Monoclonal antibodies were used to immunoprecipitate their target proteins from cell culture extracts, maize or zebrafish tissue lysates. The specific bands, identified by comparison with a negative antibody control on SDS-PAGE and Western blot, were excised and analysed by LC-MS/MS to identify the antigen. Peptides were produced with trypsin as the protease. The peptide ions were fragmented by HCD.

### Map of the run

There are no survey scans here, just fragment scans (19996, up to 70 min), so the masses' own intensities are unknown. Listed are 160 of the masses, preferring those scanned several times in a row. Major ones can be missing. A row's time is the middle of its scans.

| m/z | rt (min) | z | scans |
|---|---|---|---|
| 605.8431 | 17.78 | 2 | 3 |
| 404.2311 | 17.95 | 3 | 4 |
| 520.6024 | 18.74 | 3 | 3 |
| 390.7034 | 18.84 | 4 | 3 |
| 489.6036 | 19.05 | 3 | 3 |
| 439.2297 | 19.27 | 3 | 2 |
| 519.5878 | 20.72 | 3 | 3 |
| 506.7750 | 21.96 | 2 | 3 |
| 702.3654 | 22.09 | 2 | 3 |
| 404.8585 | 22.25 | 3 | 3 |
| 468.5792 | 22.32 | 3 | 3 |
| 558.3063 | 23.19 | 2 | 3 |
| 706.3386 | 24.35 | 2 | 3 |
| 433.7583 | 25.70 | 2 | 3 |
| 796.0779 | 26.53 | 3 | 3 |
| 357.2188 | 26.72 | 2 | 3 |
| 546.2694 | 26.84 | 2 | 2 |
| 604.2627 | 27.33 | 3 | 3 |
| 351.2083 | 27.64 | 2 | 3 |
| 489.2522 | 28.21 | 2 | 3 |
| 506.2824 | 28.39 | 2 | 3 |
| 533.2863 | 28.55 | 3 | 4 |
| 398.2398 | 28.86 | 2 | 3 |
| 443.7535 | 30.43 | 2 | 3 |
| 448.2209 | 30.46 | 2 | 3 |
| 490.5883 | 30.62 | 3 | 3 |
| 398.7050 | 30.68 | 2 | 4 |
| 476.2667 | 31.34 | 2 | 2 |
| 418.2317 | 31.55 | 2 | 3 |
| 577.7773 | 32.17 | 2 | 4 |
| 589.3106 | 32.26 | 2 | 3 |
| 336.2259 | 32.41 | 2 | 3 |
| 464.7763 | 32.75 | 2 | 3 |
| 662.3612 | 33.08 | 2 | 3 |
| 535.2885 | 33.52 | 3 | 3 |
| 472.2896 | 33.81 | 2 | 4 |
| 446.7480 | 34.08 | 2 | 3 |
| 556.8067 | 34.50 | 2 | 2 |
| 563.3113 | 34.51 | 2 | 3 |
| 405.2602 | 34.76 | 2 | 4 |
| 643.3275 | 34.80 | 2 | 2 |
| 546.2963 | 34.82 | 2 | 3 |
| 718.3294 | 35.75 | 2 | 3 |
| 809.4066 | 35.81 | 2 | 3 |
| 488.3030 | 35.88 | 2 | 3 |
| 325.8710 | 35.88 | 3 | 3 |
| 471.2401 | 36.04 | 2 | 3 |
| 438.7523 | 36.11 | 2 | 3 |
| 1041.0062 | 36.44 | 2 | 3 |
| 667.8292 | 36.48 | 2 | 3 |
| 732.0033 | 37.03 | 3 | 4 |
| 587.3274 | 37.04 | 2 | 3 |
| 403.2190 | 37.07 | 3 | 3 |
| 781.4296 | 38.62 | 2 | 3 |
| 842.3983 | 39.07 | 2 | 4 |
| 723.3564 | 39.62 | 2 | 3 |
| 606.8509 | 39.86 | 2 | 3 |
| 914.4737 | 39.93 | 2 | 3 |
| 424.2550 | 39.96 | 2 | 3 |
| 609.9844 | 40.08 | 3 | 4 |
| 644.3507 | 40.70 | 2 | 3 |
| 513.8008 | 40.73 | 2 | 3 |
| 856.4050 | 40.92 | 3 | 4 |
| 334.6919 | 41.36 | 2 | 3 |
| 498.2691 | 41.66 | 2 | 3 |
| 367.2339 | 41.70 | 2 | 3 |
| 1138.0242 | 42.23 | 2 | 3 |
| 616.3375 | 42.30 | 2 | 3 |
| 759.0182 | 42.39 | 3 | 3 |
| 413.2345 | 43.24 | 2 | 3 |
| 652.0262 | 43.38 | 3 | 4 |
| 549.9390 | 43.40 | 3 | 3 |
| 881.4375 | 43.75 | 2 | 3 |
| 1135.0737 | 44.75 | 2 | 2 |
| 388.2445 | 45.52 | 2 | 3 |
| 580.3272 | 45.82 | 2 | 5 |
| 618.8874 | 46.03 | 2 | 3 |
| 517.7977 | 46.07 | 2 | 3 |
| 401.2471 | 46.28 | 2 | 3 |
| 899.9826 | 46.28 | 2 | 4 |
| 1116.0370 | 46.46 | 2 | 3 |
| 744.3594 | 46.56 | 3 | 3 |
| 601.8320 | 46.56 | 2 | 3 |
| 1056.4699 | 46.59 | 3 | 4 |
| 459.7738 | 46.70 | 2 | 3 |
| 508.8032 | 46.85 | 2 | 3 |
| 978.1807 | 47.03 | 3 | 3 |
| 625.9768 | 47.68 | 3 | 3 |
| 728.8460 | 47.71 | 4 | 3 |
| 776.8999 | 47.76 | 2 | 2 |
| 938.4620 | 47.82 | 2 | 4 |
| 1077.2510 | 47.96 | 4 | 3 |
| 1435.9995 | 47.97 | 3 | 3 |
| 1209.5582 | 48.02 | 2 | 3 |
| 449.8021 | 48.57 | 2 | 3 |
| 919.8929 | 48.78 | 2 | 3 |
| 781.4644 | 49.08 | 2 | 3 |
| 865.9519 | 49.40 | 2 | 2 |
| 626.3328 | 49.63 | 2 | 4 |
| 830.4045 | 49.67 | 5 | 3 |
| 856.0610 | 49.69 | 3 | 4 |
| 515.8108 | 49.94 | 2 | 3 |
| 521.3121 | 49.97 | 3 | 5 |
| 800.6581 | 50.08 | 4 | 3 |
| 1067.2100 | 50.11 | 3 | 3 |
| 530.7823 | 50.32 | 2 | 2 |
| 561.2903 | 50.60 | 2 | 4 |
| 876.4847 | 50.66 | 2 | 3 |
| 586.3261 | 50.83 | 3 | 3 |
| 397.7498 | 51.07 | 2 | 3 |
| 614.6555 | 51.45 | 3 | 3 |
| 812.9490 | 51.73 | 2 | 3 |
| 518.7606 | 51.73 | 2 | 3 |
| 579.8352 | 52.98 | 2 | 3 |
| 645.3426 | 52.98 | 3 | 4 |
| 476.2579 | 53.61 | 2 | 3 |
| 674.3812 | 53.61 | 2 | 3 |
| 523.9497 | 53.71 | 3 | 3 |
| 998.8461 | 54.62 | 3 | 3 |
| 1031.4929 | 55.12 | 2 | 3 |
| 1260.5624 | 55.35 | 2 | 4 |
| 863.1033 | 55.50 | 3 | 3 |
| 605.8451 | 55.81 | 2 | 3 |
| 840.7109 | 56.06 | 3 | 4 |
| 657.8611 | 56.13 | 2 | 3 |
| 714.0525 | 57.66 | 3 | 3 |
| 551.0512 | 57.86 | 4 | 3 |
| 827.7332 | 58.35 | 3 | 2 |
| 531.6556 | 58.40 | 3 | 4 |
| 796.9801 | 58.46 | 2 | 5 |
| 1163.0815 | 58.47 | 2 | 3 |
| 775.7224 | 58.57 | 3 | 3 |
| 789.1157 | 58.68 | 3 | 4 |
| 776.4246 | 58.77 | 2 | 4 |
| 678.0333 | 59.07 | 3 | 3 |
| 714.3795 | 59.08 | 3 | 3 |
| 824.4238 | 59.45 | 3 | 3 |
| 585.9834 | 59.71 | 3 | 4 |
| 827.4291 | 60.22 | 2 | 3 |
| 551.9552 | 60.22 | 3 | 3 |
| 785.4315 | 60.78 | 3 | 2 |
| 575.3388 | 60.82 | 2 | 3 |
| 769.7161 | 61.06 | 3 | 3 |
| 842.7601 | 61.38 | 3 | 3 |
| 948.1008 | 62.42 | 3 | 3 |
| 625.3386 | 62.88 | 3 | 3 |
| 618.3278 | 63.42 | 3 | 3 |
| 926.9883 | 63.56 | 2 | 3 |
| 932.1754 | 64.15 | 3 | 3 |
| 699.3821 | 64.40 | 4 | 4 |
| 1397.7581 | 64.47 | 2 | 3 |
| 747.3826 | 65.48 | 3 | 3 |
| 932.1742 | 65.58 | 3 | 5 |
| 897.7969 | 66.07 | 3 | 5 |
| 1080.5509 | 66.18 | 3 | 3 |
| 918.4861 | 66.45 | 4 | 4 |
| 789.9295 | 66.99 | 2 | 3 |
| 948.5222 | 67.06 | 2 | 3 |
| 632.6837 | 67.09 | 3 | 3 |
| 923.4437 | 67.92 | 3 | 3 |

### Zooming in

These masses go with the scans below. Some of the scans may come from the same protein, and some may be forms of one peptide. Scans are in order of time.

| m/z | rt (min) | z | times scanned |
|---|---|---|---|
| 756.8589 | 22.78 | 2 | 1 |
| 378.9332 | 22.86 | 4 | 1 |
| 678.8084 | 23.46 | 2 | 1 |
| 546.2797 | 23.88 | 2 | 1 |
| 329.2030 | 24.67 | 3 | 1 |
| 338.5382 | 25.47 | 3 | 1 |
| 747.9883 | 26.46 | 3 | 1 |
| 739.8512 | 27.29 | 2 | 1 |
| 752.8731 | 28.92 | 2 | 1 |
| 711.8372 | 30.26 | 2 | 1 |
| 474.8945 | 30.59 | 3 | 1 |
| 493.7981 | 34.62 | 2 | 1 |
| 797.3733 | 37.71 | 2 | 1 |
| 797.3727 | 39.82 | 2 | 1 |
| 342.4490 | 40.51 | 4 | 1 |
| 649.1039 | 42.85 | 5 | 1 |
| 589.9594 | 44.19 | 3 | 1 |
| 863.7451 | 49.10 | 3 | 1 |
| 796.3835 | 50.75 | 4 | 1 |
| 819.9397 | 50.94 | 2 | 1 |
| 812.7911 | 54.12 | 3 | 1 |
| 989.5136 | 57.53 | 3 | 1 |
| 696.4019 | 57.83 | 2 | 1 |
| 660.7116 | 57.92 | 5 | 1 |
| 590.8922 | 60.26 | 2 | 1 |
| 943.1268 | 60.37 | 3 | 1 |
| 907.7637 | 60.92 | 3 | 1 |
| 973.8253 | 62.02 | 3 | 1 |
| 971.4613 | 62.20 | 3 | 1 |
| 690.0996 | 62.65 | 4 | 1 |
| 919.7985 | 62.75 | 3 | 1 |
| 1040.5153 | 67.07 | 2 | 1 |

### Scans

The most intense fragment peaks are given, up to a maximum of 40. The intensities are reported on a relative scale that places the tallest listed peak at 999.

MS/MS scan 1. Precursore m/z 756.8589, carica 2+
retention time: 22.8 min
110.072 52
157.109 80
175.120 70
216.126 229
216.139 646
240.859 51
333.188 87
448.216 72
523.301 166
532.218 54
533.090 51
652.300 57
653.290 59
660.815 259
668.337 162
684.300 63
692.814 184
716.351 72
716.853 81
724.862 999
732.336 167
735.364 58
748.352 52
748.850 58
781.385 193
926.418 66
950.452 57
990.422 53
Putative peptide: RLM[Oxidation]AEDEEGYRK (0.60)
From: SWI/SNF-related matrix-associated actin-dependent regulator of chromatin subfamily A member 4 (SMARCA4, P51532, Homo sapiens) (or a close relative), if the peptide is right
Interpreted peaks:
y(4): 523.301
y(6): 781.385
b(6): 732.336
b(8): 990.422
b(6)-CH4SO: 668.337
b(8)-CH4SO: 926.418
precursor-CH4SO(2+): 724.862
precursor-NH3(2+): 748.352
precursor-NH3(2+) iso1: 748.850

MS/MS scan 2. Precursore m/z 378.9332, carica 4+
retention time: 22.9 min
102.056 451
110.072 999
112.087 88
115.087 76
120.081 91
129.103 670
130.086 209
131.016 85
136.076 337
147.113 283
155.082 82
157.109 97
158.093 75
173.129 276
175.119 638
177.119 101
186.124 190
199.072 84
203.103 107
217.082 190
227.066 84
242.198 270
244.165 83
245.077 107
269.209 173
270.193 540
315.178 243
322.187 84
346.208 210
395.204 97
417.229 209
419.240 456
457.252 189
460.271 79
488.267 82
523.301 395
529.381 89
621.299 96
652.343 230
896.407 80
Putative peptide: RLM[Oxidation]AEDEEGYRK (0.99)
From: SWI/SNF-related matrix-associated actin-dependent regulator of chromatin subfamily A member 4 (SMARCA4, P51532, Homo sapiens) (or a close relative)
Interpreted peaks:
y(1): 147.113
y(4): 523.301
y(5): 652.343
y(7): 896.407
b(2): 270.193
b(3): 417.229
b(4): 488.267
y(1)-H2O: 129.103
y(1)-NH3: 130.086
a(2): 242.198
a(4): 460.271
immonium E: 102.056
immonium R-NH3: 112.087
immonium Y: 136.076

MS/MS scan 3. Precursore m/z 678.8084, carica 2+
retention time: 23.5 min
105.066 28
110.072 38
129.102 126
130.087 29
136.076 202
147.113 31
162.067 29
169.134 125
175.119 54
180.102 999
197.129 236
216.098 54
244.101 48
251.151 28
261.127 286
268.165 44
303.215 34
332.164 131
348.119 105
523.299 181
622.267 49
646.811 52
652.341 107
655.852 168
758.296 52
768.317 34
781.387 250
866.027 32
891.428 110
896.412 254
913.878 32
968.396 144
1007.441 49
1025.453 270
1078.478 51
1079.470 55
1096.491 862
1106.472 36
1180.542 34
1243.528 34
Relative to scan 2, the neutral mass is about 156.10 Da lighter. Recurring here: scan 2's y(1), y(4), y(5) and y(7). Moved by the same mass: scan 2's b(3) to 261.127 (b(2) here), b(4) to 332.164 (b(3) here).
Putative peptide: LM[Oxidation]AEDEEGYRK (0.99)
From: SWI/SNF-related matrix-associated actin-dependent regulator of chromatin subfamily A member 4 (SMARCA4, P51532, Homo sapiens) (or a close relative)
Interpreted peaks:
y(1): 147.113
y(2): 303.215
y(4): 523.299
y(5): 652.341
y(6): 781.387
y(7): 896.412
y(8): 1025.453
y(9): 1096.491
y(10): 1243.528
y(10)(2+): 622.267
b(2): 261.127
b(3): 332.164
y(1)-H2O: 129.102
y(1)-NH3: 130.087
y(8)-H2O: 1007.441
y(9)-H2O: 1078.478
y(9)-NH3: 1079.470
b(2)-CH4SO: 197.129
b(3)-CH4SO: 268.165
precursor-CH4SO(2+): 646.811
immonium Y: 136.076

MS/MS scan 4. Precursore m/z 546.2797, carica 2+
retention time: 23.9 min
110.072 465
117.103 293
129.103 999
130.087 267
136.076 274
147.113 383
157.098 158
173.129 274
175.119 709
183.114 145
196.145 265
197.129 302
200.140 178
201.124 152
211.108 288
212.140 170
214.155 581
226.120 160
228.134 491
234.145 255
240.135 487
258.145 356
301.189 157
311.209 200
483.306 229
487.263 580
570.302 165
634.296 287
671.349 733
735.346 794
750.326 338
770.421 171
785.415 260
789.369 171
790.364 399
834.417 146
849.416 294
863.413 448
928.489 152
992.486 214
Putative peptide: VGTVTM[Oxidation]GPSAR (0.99)
From: Mediator of RNA polymerase II transcription subunit 20 (MED20, Q9H944, Homo sapiens)
Interpreted peaks:
y(1): 175.119
y(5): 487.263
y(6): 634.296
y(7): 735.346
y(8): 834.417
y(10): 992.486
b(2): 157.098
b(3): 258.145
y(6)-CH4SO: 570.302
y(7)-CH4SO: 671.349
y(8)-CH4SO: 770.421
y(10)-CH4SO: 928.489
b(3)-H2O: 240.135
a(2): 129.103

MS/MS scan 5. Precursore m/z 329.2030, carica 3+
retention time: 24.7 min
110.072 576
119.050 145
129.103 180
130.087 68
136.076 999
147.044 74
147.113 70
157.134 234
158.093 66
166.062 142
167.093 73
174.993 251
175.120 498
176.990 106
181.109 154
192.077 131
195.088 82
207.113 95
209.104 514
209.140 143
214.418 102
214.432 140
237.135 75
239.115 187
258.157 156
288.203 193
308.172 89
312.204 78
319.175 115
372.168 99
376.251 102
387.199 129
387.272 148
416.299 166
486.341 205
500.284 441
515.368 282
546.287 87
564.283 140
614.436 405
Putative peptide: YAHVVLRK (0.99)
From: Small ribosomal subunit protein uS13 (RPS18, P62269, Homo sapiens)
Interpreted peaks:
y(1): 147.113
y(3): 416.299
y(4): 515.368
y(5): 614.436
y(6)(2+): 376.251
b(3): 372.168
y(1)-H2O: 129.103
y(1)-NH3: 130.087
a(2): 207.113
int(AHV): 308.172
immonium H: 110.072
immonium Y: 136.076

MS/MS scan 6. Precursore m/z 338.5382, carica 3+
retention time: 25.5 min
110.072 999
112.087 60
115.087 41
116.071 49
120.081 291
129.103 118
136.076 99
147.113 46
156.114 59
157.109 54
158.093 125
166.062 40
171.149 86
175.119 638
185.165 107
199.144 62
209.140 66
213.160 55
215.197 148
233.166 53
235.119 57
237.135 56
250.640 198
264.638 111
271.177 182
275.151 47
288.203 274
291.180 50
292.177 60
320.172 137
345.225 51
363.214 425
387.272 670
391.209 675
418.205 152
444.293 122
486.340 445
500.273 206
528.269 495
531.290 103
Putative peptide: RYAHVVLR (0.99)
From: Small ribosomal subunit protein uS13 (RPS18, P62269, Homo sapiens)
Interpreted peaks:
y(1): 175.119
y(2): 288.203
y(3): 387.272
y(4): 486.340
b(2): 320.172
b(3): 391.209
b(4): 528.269
b(4)(2+): 264.638
y(1)-H2O: 157.109
y(1)-NH3: 158.093
y(2)-NH3: 271.177
a(2): 292.177
a(3): 363.214
a(4): 500.273
int(VV-CO): 171.149
int(VL-CO): 185.165
int(VV): 199.144
int(HV-CO): 209.140
int(VL): 213.160
int(HV): 237.135
immonium H: 110.072
immonium R-NH3: 112.087
immonium Y: 136.076

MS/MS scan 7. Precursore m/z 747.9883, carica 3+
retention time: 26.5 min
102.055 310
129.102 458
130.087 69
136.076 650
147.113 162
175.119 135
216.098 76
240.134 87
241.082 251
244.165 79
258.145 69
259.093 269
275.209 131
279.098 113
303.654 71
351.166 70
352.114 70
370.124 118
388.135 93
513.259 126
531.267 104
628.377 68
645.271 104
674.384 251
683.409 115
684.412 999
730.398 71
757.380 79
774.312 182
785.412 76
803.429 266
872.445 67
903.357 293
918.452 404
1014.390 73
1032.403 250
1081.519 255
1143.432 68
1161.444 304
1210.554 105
Putative peptide: KEEEEEEEEYDEGS[Formyl]NLKK (0.80)
From: Malectin (MLEC, Q14165, Homo sapiens), if the peptide is right
Interpreted peaks:
y(1): 147.113
y(2): 275.209
y(6): 674.384
y(7): 803.429
y(8): 918.452
y(9): 1081.519
y(10): 1210.554
b(2): 258.145
b(5): 645.271
b(6): 774.312
b(7): 903.357
b(8): 1032.403
b(9): 1161.444
y(1)-H2O: 129.102
y(1)-NH3: 130.087
y(7)-H2O: 785.412
b(2)-H2O: 240.134
b(8)-H2O: 1014.390
b(9)-H2O: 1143.432
int(EE-H2O): 241.082
int(EE): 259.093
int(YD): 279.098
int(EEE-H2O): 370.124
int(EEE): 388.135
immonium E: 102.055
immonium Y: 136.076

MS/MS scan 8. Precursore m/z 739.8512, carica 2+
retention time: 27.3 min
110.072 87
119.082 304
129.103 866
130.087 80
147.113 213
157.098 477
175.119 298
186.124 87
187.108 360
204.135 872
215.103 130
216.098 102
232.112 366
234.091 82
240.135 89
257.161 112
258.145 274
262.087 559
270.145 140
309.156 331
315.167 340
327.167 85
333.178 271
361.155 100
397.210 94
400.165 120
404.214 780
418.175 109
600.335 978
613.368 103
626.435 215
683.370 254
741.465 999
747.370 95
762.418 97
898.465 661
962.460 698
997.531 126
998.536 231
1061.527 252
Putative peptide: GVTC[Carbamidomethyl]VSQM[Oxidation]PVAEGK (0.99)
From: Mediator of RNA polymerase II transcription subunit 20 (MED20, Q9H944, Homo sapiens)
Interpreted peaks:
y(1): 147.113
y(2): 204.135
y(3): 333.178
y(4): 404.214
y(6): 600.335
y(7): 747.370
y(9): 962.460
y(10): 1061.527
b(2): 157.098
b(3): 258.145
b(4): 418.175
y(1)-NH3: 130.087
y(2)-H2O: 186.124
y(2)-NH3: 187.108
y(3)-H2O: 315.167
y(7)-CH4SO: 683.370
y(9)-CH4SO: 898.465
y(10)-CH4SO: 997.531
b(3)-H2O: 240.135
b(4)-H2O: 400.165
a(2): 129.103
int(SQ): 216.098
int(TC[Carbamidomethyl]-CO): 234.091
int(TC[Carbamidomethyl]): 262.087
int(VTC[Carbamidomethyl]): 361.155
int(PVAE): 397.210

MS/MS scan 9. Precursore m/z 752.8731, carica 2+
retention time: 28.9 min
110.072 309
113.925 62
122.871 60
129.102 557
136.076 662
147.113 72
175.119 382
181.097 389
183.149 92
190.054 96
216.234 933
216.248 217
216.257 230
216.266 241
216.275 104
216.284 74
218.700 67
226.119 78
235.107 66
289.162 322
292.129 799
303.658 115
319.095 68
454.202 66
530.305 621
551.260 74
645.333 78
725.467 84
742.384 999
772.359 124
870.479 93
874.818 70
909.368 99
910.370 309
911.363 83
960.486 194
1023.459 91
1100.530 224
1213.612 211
Putative peptide: YQIDDKPN[Deamidated]NQIR (0.95)
From: Large ribosomal subunit protein mL65 (MRPS30, Q9NP92, Homo sapiens)
Interpreted peaks:
y(1): 175.119
y(4): 530.305
y(5): 645.333
y(6): 742.384
y(7): 870.479
y(9): 1100.530
y(10): 1213.612
b(2): 292.129
immonium Y: 136.076

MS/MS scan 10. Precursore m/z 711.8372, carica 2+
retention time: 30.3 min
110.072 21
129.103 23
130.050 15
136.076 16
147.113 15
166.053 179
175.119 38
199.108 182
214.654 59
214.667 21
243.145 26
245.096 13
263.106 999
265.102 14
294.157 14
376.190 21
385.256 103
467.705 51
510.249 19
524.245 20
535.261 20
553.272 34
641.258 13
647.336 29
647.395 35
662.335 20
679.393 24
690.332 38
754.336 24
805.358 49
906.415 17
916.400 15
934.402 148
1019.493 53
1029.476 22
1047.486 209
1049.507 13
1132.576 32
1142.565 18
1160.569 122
Putative peptide: VGHSTAHDEIIPM[Oxidation] (0.99)
From: Malectin (MLEC, Q14165, Homo sapiens)
Interpreted peaks:
y(1): 166.053
y(2): 263.106
y(3): 376.190
b(3): 294.157
b(6): 553.272
b(7): 690.332
b(8): 805.358
b(9): 934.402
b(9)(2+): 467.705
b(10): 1047.486
b(10)(2+): 524.245
b(11): 1160.569
y(2)-CH4SO: 199.108
y(2)-H2O: 245.096
b(6)-H2O: 535.261
b(10)-H2O: 1029.476
b(11)-H2O: 1142.565
a(2): 129.103
a(7): 662.335
a(10): 1019.493
a(11): 1132.576
immonium H: 110.072

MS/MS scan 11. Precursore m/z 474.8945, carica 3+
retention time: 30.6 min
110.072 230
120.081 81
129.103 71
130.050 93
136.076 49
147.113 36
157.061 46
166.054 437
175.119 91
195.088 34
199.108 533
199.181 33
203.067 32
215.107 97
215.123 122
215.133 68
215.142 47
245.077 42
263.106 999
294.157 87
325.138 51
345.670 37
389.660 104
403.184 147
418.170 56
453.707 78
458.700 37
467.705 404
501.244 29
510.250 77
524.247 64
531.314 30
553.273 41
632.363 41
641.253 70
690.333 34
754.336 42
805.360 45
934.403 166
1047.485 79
The same neutral mass as scan 10, at another charge and at about the same time. The peaks in common include that scan's b(7), b(8), b(9), b(9)(2+), b(10), b(10)(2+), y(1) and y(2).
Putative peptide: VGHSTAHDEIIPM[Oxidation] (0.99)
From: Malectin (MLEC, Q14165, Homo sapiens)
Interpreted peaks:
y(1): 166.054
y(2): 263.106
b(3): 294.157
b(6): 553.273
b(7): 690.333
b(7)(2+): 345.670
b(8): 805.360
b(8)(2+): 403.184
b(9): 934.403
b(9)(2+): 467.705
b(10): 1047.485
b(10)(2+): 524.247
y(2)-CH4SO: 199.108
b(9)-H2O(2+): 458.700
a(2): 129.103
int(GH): 195.088
int(DE): 245.077
immonium H: 110.072

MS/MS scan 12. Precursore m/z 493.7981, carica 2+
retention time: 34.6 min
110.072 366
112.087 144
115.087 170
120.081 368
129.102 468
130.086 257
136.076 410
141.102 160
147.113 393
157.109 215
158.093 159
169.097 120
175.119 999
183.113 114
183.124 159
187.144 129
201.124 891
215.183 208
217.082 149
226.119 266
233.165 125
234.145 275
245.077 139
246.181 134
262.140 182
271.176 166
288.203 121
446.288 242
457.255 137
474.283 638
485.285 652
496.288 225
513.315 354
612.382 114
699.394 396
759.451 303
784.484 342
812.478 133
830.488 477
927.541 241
Putative peptide: RAFVPQLR (0.99)
From: SWI/SNF-related matrix-associated actin-dependent regulator of chromatin subfamily A member 4 (SMARCA4, P51532, Homo sapiens)
Interpreted peaks:
y(1): 175.119
y(2): 288.203
y(4): 513.315
y(5): 612.382
y(6): 759.451
y(7): 830.488
b(4): 474.283
b(6): 699.394
b(7): 812.478
y(1)-H2O: 157.109
y(1)-NH3: 158.093
y(2)-NH3: 271.176
y(4)-NH3: 496.288
b(4)-NH3: 457.255
a(4): 446.288
a(7): 784.484
precursor-NH3(2+): 485.285
int(PQ): 226.119
immonium R-NH3: 112.087
immonium F: 120.081

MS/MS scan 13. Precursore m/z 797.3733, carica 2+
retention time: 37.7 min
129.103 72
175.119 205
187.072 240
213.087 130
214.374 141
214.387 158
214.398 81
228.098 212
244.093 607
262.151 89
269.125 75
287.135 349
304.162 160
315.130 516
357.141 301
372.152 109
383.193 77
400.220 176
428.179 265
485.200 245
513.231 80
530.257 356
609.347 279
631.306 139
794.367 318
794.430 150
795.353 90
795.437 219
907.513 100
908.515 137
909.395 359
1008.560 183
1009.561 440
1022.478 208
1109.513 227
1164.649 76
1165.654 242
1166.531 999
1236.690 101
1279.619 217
Putative peptide: GEGAIGSLDYTPEER (0.99)
From: Ubiquitin-conjugating enzyme E2 J1 (UBE2J1, Q9Y385, Homo sapiens)
Interpreted peaks:
y(1): 175.119
y(2): 304.162
y(4): 530.257
y(5): 631.306
y(6): 794.367
y(7): 909.395
y(8): 1022.478
y(9): 1109.513
y(10): 1166.531
y(11): 1279.619
b(2): 187.072
b(3): 244.093
b(4): 315.130
y(2)-NH3: 287.135
y(4)-NH3: 513.231

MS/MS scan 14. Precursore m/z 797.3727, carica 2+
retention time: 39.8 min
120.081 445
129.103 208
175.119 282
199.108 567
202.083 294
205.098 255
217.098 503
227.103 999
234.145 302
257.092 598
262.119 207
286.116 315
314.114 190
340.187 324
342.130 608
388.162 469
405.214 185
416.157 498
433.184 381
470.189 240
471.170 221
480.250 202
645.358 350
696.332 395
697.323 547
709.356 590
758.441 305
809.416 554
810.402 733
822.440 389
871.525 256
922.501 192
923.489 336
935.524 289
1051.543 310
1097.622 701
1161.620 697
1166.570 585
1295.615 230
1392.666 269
Putative peptide: SNPEDQ[Deamidated]ILYQTER (0.70); or SNPEDQILYQ[Deamidated]TER (0.25)
From: Malectin (MLEC, Q14165, Homo sapiens)
Interpreted peaks for the first candidate:
y(1): 175.119
y(3): 405.214
y(5): 696.332
y(6): 809.416
y(7): 922.501
y(8): 1051.543
y(9): 1166.570
y(10): 1295.615
y(11): 1392.666
b(2): 202.083
int(PED): 342.130
int(PEDQ[Deamidated]): 471.170

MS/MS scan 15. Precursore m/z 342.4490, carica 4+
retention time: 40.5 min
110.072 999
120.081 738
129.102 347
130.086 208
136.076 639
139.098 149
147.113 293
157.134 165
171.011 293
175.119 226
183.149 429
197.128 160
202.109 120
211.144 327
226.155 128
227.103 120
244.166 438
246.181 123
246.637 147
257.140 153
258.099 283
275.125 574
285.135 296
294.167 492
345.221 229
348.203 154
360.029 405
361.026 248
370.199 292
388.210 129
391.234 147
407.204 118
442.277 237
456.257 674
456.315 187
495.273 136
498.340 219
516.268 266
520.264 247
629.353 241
Putative peptide: HHLQIPIHFPK (0.99)
From: Glutathione S-transferase kappa 1 (GSTK1, Q9Y2Q3, Homo sapiens)
Interpreted peaks:
y(1): 147.113
y(2): 244.166
y(3): 391.234
b(2): 275.125
b(3): 388.210
b(4): 516.268
b(5): 629.353
y(1)-H2O: 129.102
y(1)-NH3: 130.086
y(2)-H2O: 226.155
b(3)-H2O: 370.199
int(PIH): 348.203
int(PIHF): 495.273
immonium H: 110.072
immonium F: 120.081

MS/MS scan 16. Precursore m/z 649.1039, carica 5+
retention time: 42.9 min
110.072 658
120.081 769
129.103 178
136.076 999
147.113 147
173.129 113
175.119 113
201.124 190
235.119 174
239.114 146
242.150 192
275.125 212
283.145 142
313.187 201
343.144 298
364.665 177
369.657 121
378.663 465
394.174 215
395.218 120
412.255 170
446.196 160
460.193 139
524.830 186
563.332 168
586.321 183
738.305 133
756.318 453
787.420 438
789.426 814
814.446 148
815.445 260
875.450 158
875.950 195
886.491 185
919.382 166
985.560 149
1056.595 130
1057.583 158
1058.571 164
Putative peptide: HHHTDGAYFGTGFPHM[Oxidation]LFM[Oxidation]VHPEYRPK (0.90)
From: Casein kinase II subunit beta (CSNK2B, P67870, Homo sapiens)
Interpreted peaks:
y(1): 147.113
y(4): 563.332
y(6): 789.426
y(6)(2+): 395.218
b(2): 275.125
b(6)(2+): 343.144
b(7): 756.318
b(7)(2+): 378.663
b(8): 919.382
b(8)(2+): 460.193
y(1)-H2O: 129.103
b(3)-H2O: 394.174
b(7)-H2O: 738.305
b(7)-H2O(2+): 369.657
int(PH): 235.119
int(HT): 239.114
immonium H: 110.072
immonium F: 120.081
immonium Y: 136.076
Apparently also in the isolation window: AAVAVVPLVSEDK (2+), giving b(3) 242.150, b(4) 313.187, b(5) 412.255, y(7) 787.420, y(8) 886.491, y(9) 985.560, y(10) 1056.595

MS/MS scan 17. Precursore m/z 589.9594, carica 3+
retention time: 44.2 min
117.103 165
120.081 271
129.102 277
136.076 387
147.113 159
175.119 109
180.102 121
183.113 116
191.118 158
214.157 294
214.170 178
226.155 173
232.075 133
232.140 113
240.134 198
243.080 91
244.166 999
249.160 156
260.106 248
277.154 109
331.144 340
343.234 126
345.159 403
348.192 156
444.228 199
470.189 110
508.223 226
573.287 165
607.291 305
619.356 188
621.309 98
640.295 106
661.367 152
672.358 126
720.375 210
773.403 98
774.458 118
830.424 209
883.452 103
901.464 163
Putative peptide: VC[Carbamidomethyl]ALYIM[Oxidation]AGTVDDVPK (0.99)
From: Malectin (MLEC, Q14165, Homo sapiens)
Interpreted peaks:
y(1): 147.113
y(2): 244.166
y(3): 343.234
y(5): 573.287
y(6): 672.358
y(7): 773.403
y(8): 830.424
y(9): 901.464
b(2): 260.106
b(3): 331.144
b(4): 444.228
b(5): 607.291
b(6): 720.375
y(1)-H2O: 129.102
y(2)-H2O: 226.155
y(9)-H2O: 883.452
int(C[Carbamidomethyl]A): 232.075
int(LY-CO): 249.160
int(LY): 277.154
int(C[Carbamidomethyl]AL): 345.159
int(ALY): 348.192
int(C[Carbamidomethyl]ALY): 508.223
immonium Y: 136.076

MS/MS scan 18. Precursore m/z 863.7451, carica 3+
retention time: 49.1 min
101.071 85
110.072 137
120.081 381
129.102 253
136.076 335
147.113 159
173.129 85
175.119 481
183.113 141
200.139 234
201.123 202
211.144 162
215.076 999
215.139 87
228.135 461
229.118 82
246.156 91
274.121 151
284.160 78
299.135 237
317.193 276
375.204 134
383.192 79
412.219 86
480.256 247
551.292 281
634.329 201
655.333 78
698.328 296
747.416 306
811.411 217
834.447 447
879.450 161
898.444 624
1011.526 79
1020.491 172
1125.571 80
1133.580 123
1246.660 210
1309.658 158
Putative peptide: LNFSGETLDSTDPSNLSLM[Oxidation]AYAAR (0.99)
From: NLR family member X1 (NLRX1, Q86UT6, Homo sapiens)
Interpreted peaks:
y(1): 175.119
y(2): 246.156
y(3): 317.193
y(4): 480.256
y(5): 551.292
y(6): 698.328
y(7): 811.411
y(8): 898.444
y(9): 1011.526
y(10): 1125.571
y(12): 1309.658
y(12)(2+): 655.333
b(2): 228.135
b(3): 375.204
y(6)-CH4SO: 634.329
y(7)-CH4SO: 747.416
y(8)-CH4SO: 834.447
a(2): 200.139
int(LS-CO): 173.129
int(LS-H2O): 183.113
int(LS): 201.123
int(TL): 215.139
int(LD): 229.118
int(PSN): 299.135
int(PSNL): 412.219
immonium F: 120.081
immonium Y: 136.076

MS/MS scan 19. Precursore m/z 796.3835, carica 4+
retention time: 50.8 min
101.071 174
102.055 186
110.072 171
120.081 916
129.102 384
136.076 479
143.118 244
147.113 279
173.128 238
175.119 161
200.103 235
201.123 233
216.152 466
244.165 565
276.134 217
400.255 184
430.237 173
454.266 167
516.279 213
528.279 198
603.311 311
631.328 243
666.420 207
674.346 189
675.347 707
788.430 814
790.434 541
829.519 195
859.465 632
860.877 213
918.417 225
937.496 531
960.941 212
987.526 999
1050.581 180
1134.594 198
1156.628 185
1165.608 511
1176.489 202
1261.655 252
Putative peptide: RIEEFLAQFQSLDAETKEEEDASGSQPK (0.99)
From: Isoform 2 of Origin recognition complex subunit 3 (ORC3, Q9UBD5-2, Homo sapiens)
Interpreted peaks:
y(1): 147.113
y(2): 244.165
y(5): 516.279
y(6): 603.311
y(7): 674.346
y(9): 918.417
y(11): 1176.489
y(16)(2+): 860.877
y(18)(2+): 960.941
b(4): 528.279
b(5): 675.347
b(6): 788.430
b(7): 859.465
b(7)(2+): 430.237
b(8): 987.526
b(9): 1134.594
y(1)-H2O: 129.102
int(SL-CO): 173.128
int(AQ): 200.103
int(SL): 201.123
int(QF): 276.134
immonium Q: 101.071
immonium E: 102.055
immonium F: 120.081

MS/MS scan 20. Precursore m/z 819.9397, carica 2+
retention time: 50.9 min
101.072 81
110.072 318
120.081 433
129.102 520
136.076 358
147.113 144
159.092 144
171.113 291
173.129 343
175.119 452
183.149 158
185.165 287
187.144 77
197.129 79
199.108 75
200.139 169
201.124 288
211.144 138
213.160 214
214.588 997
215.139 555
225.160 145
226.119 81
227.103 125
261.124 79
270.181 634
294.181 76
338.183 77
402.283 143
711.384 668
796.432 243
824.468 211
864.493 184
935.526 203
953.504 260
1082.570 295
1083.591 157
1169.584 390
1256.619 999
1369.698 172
Putative peptide: LGVISSEELPLYYR (0.99)
From: Tetratricopeptide repeat protein 14 (TTC14, Q96N46, Homo sapiens)
Interpreted peaks:
y(1): 175.119
y(2): 338.183
y(5): 711.384
y(6): 824.468
y(7): 953.504
y(9): 1169.584
y(10): 1256.619
y(11): 1369.698
b(2): 171.113
b(3): 270.181
int(IS-CO): 173.129
int(LP-CO): 183.149
int(VI-CO): 185.165
int(IS): 201.124
int(LP): 211.144
int(VI): 213.160
immonium Y: 136.076

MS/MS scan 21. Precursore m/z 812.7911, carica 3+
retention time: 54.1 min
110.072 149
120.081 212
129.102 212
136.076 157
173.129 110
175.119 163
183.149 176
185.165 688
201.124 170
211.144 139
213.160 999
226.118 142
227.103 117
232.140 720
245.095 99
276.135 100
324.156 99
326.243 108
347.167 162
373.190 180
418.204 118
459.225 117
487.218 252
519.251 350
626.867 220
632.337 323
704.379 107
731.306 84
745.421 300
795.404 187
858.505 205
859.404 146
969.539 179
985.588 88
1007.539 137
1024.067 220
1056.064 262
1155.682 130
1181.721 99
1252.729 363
Putative peptide: IVLPPEYPM[Oxidation]KPPSIILLTAN[Deamidated]GR (0.95)
From: Ubiquitin-conjugating enzyme E2 J1 (UBE2J1, Q9Y385, Homo sapiens)
Interpreted peaks:
y(1): 175.119
y(2): 232.140
y(3): 347.167
y(4): 418.204
y(5): 519.251
y(6): 632.337
y(7): 745.421
y(8): 858.505
y(11): 1155.682
y(12): 1252.729
y(12)(2+): 626.867
y(18)(2+): 1007.539
y(19)(2+): 1056.064
y(19)(3+): 704.379
b(2): 213.160
b(3): 326.243
y(19)-CH4SO(2+): 1024.067
a(2): 185.165
int(SI-CO): 173.129
int(LP-CO): 183.149
int(SI): 201.124
int(LP): 211.144
int(PE): 227.103
int(PM[Oxidation]): 245.095
int(M[Oxidation]K): 276.135
int(PPE): 324.156
int(PM[Oxidation]K): 373.190
int(PPEY): 487.218
int(PPEYPM[Oxidation]): 731.306
immonium Y: 136.076

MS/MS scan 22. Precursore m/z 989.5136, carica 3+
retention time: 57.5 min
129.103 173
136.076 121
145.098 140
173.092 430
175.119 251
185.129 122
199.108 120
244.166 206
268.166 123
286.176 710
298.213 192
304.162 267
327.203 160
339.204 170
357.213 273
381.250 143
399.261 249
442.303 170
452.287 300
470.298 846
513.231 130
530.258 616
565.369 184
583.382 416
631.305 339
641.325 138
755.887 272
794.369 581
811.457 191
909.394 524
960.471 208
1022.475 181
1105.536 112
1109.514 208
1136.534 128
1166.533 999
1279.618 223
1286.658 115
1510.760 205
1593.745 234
Relative to scan 13, the neutral mass is about 1372.79 Da heavier. Recurring here: that scan's y(4), y(5), y(6), y(7), y(8), y(9), y(10) and y(11).
Putative peptide: TALLAIIGFM[Oxidation]PTKGEGAIGSLDYTPEER (0.75); or TALIAIIGFM[Oxidation]PTKGEGAIGSLDYTPEER (0.25)
From: Ubiquitin-conjugating enzyme E2 J1 (UBE2J1, Q9Y385, Homo sapiens)
Interpreted peaks for the first candidate:
y(1): 175.119
y(2): 304.162
y(4): 530.258
y(5): 631.305
y(6): 794.369
y(7): 909.394
y(8): 1022.475
y(9): 1109.514
y(10): 1166.533
y(11): 1279.618
y(15): 1593.745
y(18)(2+): 960.471
b(2): 173.092
b(3): 286.176
b(4): 399.261
b(5): 470.298
b(6): 583.382
y(4)-NH3: 513.231
b(3)-H2O: 268.166
b(4)-H2O: 381.250
b(5)-H2O: 452.287
b(6)-H2O: 565.369
a(2): 145.098
a(5): 442.303
int(AL): 185.129
int(PT): 199.108
int(ALL): 298.213
int(PTK): 327.203
immonium Y: 136.076

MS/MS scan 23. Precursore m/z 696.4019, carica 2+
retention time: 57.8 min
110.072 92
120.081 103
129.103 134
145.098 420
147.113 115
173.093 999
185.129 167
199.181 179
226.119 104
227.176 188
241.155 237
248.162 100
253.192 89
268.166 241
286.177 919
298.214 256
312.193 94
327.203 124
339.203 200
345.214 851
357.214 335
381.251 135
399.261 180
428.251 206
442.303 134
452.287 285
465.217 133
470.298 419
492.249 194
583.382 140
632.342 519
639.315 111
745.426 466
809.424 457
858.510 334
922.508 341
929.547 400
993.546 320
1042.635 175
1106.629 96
Putative peptide: TALLAIIGFM[Oxidation]PTK (0.75); or TALIAIIGFM[Oxidation]PTK (0.25)
From: Ubiquitin-conjugating enzyme E2 J1 (UBE2J1, Q9Y385, Homo sapiens)
Interpreted peaks for the first candidate:
y(1): 147.113
y(2): 248.162
y(3): 345.214
y(4): 492.249
y(5): 639.315
y(7): 809.424
y(8): 922.508
y(9): 993.546
y(10): 1106.629
b(2): 173.093
b(3): 286.177
b(4): 399.261
b(5): 470.298
b(6): 583.382
y(1)-H2O: 129.103
y(3)-H2O: 327.203
y(4)-CH4SO: 428.251
y(6)-CH4SO: 632.342
y(7)-CH4SO: 745.426
y(8)-CH4SO: 858.510
y(9)-CH4SO: 929.547
y(10)-CH4SO: 1042.635
b(3)-H2O: 268.166
b(4)-H2O: 381.251
b(5)-H2O: 452.287
a(2): 145.098
a(5): 442.303
int(AL): 185.129
int(LL-CO): 199.181
int(LL): 227.176
int(ALL): 298.214
int(IGFM[Oxidation]): 465.217
immonium F: 120.081

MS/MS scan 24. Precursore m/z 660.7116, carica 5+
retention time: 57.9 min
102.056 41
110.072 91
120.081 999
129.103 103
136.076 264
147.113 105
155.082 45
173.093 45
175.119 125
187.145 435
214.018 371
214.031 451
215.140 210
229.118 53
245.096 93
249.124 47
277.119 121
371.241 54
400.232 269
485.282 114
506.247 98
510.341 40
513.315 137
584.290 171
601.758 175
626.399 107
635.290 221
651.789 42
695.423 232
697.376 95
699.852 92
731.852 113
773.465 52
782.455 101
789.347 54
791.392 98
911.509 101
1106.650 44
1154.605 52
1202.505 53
Putative peptide: RHPDEPPEDEVFELFPM[Oxidation]FM[Oxidation]GGLLSAHNR (0.90)
From: NLR family member X1 (NLRX1, Q86UT6, Homo sapiens)
Interpreted peaks:
y(1): 175.119
y(5): 584.290
y(6): 697.376
y(13)(2+): 731.852
b(4): 506.247
b(5): 635.290
b(10): 1202.505
b(10)(2+): 601.758
b(13)(2+): 789.347
y(11)-CH4SO: 1154.605
y(13)-CH4SO(2+): 699.852
immonium E: 102.056
immonium H: 110.072
immonium F: 120.081

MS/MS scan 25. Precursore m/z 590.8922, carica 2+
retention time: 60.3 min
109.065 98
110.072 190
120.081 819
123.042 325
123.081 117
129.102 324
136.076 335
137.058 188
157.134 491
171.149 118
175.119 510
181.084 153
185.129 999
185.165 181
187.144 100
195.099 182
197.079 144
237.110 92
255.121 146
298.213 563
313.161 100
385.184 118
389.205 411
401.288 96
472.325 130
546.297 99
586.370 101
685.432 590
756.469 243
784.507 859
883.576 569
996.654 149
Putative peptide: ALLVVVNALLR (0.99)
From: Peroxisomal membrane protein 4 (PXMP4, Q9Y6I8, Homo sapiens)
Interpreted peaks:
y(1): 175.119
y(3): 401.288
y(4): 472.325
y(5): 586.370
y(6): 685.432
y(7): 784.507
y(8): 883.576
y(9): 996.654
b(2): 185.129
b(3): 298.213
a(2): 157.134

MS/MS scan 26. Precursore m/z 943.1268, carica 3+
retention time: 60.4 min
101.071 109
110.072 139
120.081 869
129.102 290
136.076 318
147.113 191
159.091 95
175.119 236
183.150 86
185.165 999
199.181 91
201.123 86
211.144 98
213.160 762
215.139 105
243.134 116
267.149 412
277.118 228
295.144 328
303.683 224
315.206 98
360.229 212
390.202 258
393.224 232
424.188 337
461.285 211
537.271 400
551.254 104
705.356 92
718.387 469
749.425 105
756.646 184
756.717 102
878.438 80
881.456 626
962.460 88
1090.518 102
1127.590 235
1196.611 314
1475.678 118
Putative peptide: VIFFELILDNM[Oxidation]GEQAQEQEDWKK with an M+1 precursor (0.90)
From: Transmembrane emp24 domain-containing protein 5 (TMED5, Q9Y3A6, Homo sapiens)
Interpreted peaks:
y(1): 147.113
y(3): 461.285
y(5): 705.356
y(7): 962.460
y(8): 1090.518
y(12): 1475.678
b(2): 213.160
b(3): 360.229
b(6): 749.425
y(1)-H2O: 129.102
a(2): 185.165
int(FEL): 390.202
int(FFE): 424.188
int(IFFE): 537.271
immonium Q: 101.071
immonium F: 120.081
immonium W: 159.091

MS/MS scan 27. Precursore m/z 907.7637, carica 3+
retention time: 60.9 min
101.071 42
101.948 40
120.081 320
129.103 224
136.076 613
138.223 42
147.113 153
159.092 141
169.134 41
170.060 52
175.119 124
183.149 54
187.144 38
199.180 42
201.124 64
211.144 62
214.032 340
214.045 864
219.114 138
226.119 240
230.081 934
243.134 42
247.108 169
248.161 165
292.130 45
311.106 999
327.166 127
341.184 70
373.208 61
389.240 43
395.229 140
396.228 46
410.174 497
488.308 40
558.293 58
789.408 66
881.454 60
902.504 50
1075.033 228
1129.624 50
Putative peptide: YM[Oxidation]VYPQTFALNADRWYQYFTK (0.90)
From: Large ribosomal subunit protein mL65 (MRPS30, Q9NP92, Homo sapiens)
Interpreted peaks:
y(1): 147.113
y(2): 248.161
y(3): 395.229
y(4): 558.293
y(17)(2+): 1075.033
b(2): 311.106
b(3): 410.174
y(1)-H2O: 129.103
b(2)-CH4SO: 247.108
int(FA): 219.114
int(PQ): 226.119
int(YQ): 292.130
int(PQT): 327.166
immonium Q: 101.071
immonium F: 120.081
immonium Y: 136.076
immonium W: 159.092

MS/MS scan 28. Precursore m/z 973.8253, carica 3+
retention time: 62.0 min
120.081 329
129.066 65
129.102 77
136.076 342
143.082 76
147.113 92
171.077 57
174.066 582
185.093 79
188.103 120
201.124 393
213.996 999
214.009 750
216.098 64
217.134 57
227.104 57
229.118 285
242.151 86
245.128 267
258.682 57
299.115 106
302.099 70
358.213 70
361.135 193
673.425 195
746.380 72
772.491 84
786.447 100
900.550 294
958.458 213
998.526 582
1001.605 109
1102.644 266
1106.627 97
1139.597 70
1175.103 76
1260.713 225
Putative peptide: unknown

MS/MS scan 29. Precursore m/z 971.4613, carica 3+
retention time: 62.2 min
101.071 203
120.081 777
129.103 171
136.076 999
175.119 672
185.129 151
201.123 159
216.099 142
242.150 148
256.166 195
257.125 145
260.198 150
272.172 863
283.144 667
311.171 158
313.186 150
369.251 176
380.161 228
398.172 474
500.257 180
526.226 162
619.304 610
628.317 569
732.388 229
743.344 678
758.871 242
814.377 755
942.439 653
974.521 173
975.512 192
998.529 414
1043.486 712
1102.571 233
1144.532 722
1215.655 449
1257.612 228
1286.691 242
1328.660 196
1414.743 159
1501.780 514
Putative peptide: YFSFFC[Carbamidomethyl]YQLNTLALTTQADQNNPR (0.99)
From: Large ribosomal subunit protein mL65 (MRPS30, Q9NP92, Homo sapiens)
Interpreted peaks:
y(1): 175.119
y(2): 272.172
y(4): 500.257
y(5): 628.317
y(6): 743.344
y(7): 814.377
y(8): 942.439
y(9): 1043.486
y(10): 1144.532
y(11): 1257.612
y(12): 1328.660
b(3): 398.172
b(3)-H2O: 380.161
a(2): 283.144
int(LA): 185.129
int(NT): 216.099
int(QL): 242.150
immonium Q: 101.071
immonium F: 120.081
immonium Y: 136.076

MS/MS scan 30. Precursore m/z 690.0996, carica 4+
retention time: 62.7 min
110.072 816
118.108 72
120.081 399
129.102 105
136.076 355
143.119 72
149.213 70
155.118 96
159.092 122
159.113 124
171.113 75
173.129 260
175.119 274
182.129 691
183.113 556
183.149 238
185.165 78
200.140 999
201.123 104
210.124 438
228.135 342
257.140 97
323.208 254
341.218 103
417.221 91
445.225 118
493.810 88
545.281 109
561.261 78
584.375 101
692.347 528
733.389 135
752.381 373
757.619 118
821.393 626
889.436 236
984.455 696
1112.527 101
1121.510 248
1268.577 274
Putative peptide: QVLPPSELLDHLFFHYEFQNQR (0.90)
From: NLR family member X1 (NLRX1, Q86UT6, Homo sapiens)
Interpreted peaks:
y(1): 175.119
y(3): 417.221
y(4): 545.281
y(5): 692.347
y(6): 821.393
y(7): 984.455
y(8): 1121.510
y(8)(2+): 561.261
y(9): 1268.577
b(2): 228.135
b(3): 341.218
b(2)-H2O: 210.124
b(3)-H2O: 323.208
b(7)-H2O: 733.389
a(2): 200.140
immonium H: 110.072
immonium F: 120.081
immonium Y: 136.076

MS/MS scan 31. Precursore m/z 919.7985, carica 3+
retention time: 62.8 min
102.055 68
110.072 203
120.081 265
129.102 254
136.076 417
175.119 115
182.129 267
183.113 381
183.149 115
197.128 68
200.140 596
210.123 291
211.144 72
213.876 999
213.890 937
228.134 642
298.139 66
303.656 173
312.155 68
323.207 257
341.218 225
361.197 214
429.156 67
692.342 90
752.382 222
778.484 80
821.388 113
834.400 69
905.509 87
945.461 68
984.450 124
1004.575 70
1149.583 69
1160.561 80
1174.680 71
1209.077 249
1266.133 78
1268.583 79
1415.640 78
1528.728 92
Same neutral mass as scan 30, at another charge and at about the same time. Shared peaks include scan 30's b(2), b(3), y(1), y(5), y(6), y(7) and y(9).
Putative peptide: QVLPPSELLDHLFFHYEFQNQR (0.90)
From: NLR family member X1 (NLRX1, Q86UT6, Homo sapiens)
Interpreted peaks:
y(1): 175.119
y(5): 692.342
y(6): 821.388
y(7): 984.450
y(9): 1268.583
y(10): 1415.640
y(11): 1528.728
y(18)(2+): 1160.561
y(19)(2+): 1209.077
b(2): 228.134
b(3): 341.218
b(2)-H2O: 210.123
b(3)-H2O: 323.207
a(2): 200.140
int(LP-CO): 183.149
int(LP): 211.144
immonium E: 102.055
immonium H: 110.072
immonium F: 120.081
immonium Y: 136.076

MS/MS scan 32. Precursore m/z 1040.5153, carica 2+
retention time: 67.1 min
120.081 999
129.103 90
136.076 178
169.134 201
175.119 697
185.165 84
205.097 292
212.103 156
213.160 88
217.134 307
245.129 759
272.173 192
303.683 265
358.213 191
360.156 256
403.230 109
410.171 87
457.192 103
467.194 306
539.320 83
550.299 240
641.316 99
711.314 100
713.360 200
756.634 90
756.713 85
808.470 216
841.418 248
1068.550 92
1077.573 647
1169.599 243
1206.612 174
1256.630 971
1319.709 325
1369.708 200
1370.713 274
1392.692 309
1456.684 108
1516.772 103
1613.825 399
Putative peptide: FGFDPFISTNIQYFLDR (0.99)
From: [Pyruvate dehydrogenase (acetyl-transferring)] kinase isozyme 3, mitochondrial (PDK3, Q15120, Homo sapiens)
Interpreted peaks:
y(1): 175.119
y(3): 403.230
y(4): 550.299
y(5): 713.360
y(6): 841.418
y(8): 1068.550
y(9): 1169.599
y(10): 1256.630
y(11): 1369.708
y(12): 1516.772
y(13): 1613.825
b(2): 205.097
b(4): 467.194
b(6): 711.314
int(PF-CO): 217.134
int(PF): 245.129
int(PFI): 358.213
int(FDP): 360.156
immonium F: 120.081
immonium Y: 136.076
y(11) iso1: 1370.713

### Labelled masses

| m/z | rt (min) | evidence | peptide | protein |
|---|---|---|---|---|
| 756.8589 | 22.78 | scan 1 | RLM[Oxidation]AEDEEGYRK (uncertain) | SMARCA4 (or a close relative), if the peptide is right |
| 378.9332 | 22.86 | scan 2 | RLM[Oxidation]AEDEEGYRK | SMARCA4 (or a close relative) |
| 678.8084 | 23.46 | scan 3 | LM[Oxidation]AEDEEGYRK | SMARCA4 (or a close relative) |
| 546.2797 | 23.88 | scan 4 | VGTVTM[Oxidation]GPSAR | MED20 |
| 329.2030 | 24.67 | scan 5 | YAHVVLRK | RPS18 |
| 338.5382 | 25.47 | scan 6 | RYAHVVLR | RPS18 |
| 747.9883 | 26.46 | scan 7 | KEEEEEEEEYDEGS[Formyl]NLKK (uncertain) | MLEC, if the peptide is right |
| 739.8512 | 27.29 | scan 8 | GVTC[Carbamidomethyl]VSQM[Oxidation]PVAEGK | MED20 |
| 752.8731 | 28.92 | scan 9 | YQIDDKPN[Deamidated]NQIR | MRPS30 |
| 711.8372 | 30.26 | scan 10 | VGHSTAHDEIIPM[Oxidation] | MLEC |
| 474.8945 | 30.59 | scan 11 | VGHSTAHDEIIPM[Oxidation] | MLEC |
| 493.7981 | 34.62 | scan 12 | RAFVPQLR | SMARCA4 |
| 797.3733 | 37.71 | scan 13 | GEGAIGSLDYTPEER | UBE2J1 |
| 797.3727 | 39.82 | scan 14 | SNPEDQ[Deamidated]ILYQTER (site uncertain) | MLEC |
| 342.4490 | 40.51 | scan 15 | HHLQIPIHFPK | GSTK1 |
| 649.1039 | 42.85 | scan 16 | HHHTDGAYFGTGFPHM[Oxidation]LFM[Oxidation]VHPEYRPK | CSNK2B |
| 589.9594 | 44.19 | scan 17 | VC[Carbamidomethyl]ALYIM[Oxidation]AGTVDDVPK | MLEC |
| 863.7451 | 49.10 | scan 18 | LNFSGETLDSTDPSNLSLM[Oxidation]AYAAR | NLRX1 |
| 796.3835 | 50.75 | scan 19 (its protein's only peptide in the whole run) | RIEEFLAQFQSLDAETKEEEDASGSQPK | ORC3 (rests on one peptide) |
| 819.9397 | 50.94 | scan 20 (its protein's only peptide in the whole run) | LGVISSEELPLYYR | TTC14 (rests on one peptide) |
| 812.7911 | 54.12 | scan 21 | IVLPPEYPM[Oxidation]KPPSIILLTAN[Deamidated]GR | UBE2J1 |
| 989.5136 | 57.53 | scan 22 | TALLAIIGFM[Oxidation]PTKGEGAIGSLDYTPEER (I or L uncertain) | UBE2J1 |
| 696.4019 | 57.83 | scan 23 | TALLAIIGFM[Oxidation]PTK (I or L uncertain) | UBE2J1 |
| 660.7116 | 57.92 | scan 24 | RHPDEPPEDEVFELFPM[Oxidation]FM[Oxidation]GGLLSAHNR | NLRX1 |
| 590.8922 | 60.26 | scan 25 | ALLVVVNALLR | PXMP4 |
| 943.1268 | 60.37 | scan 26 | VIFFELILDNM[Oxidation]GEQAQEQEDWKK with an M+1 precursor | TMED5 |
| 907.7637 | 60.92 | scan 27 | YM[Oxidation]VYPQTFALNADRWYQYFTK | MRPS30 |
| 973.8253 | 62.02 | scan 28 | unassigned | - |
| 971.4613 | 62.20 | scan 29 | YFSFFC[Carbamidomethyl]YQLNTLALTTQADQNNPR | MRPS30 |
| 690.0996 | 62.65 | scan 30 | QVLPPSELLDHLFFHYEFQNQR | NLRX1 |
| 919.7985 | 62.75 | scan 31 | QVLPPSELLDHLFFHYEFQNQR | NLRX1 |
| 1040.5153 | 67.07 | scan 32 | FGFDPFISTNIQYFLDR | PDK3 |

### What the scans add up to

- Scans 2, 3 and 12: 3 peptides of SWI/SNF-related matrix-associated actin-dependent regulator of chromatin subfamily A member 4 (SMARCA4, P51532, Homo sapiens). These scans cover residues 529-540 and 842-849 of its 1647 residues. 2 of the peptides could also come from a close relative. Scan 1 may belong here too.
- Scans 4 and 8: 2 peptides of Mediator of RNA polymerase II transcription subunit 20 (MED20, Q9H944, Homo sapiens). These scans cover residues 2-15 and 126-136 of its 212 residues.
- Scans 5 and 6: 2 peptides of Small ribosomal subunit protein uS13 (RPS18, P62269, Homo sapiens). These scans cover residues 39-47 of its 152 residues.
- Scans 9, 27 and 29: 3 peptides of Large ribosomal subunit protein mL65 (MRPS30, Q9NP92, Homo sapiens). These scans cover residues 91-111, 231-242 and 366-389 of its 439 residues.
- Scans 10, 11, 14 and 17: 3 peptides of Malectin (MLEC, Q14165, Homo sapiens). These scans cover residues 91-103, 159-171 and 205-220 of its 292 residues. Scan 7 may belong here too.
- Scans 13, 21, 22 and 23: 4 peptides of Ubiquitin-conjugating enzyme E2 J1 (UBE2J1, Q9Y385, Homo sapiens). These scans cover residues 62-83 and 110-137 of its 318 residues.
- Scans 18, 24, 30 and 31: 3 peptides of NLR family member X1 (NLRX1, Q86UT6, Homo sapiens). These scans cover residues 404-427, 609-636 and 668-689 of its 975 residues.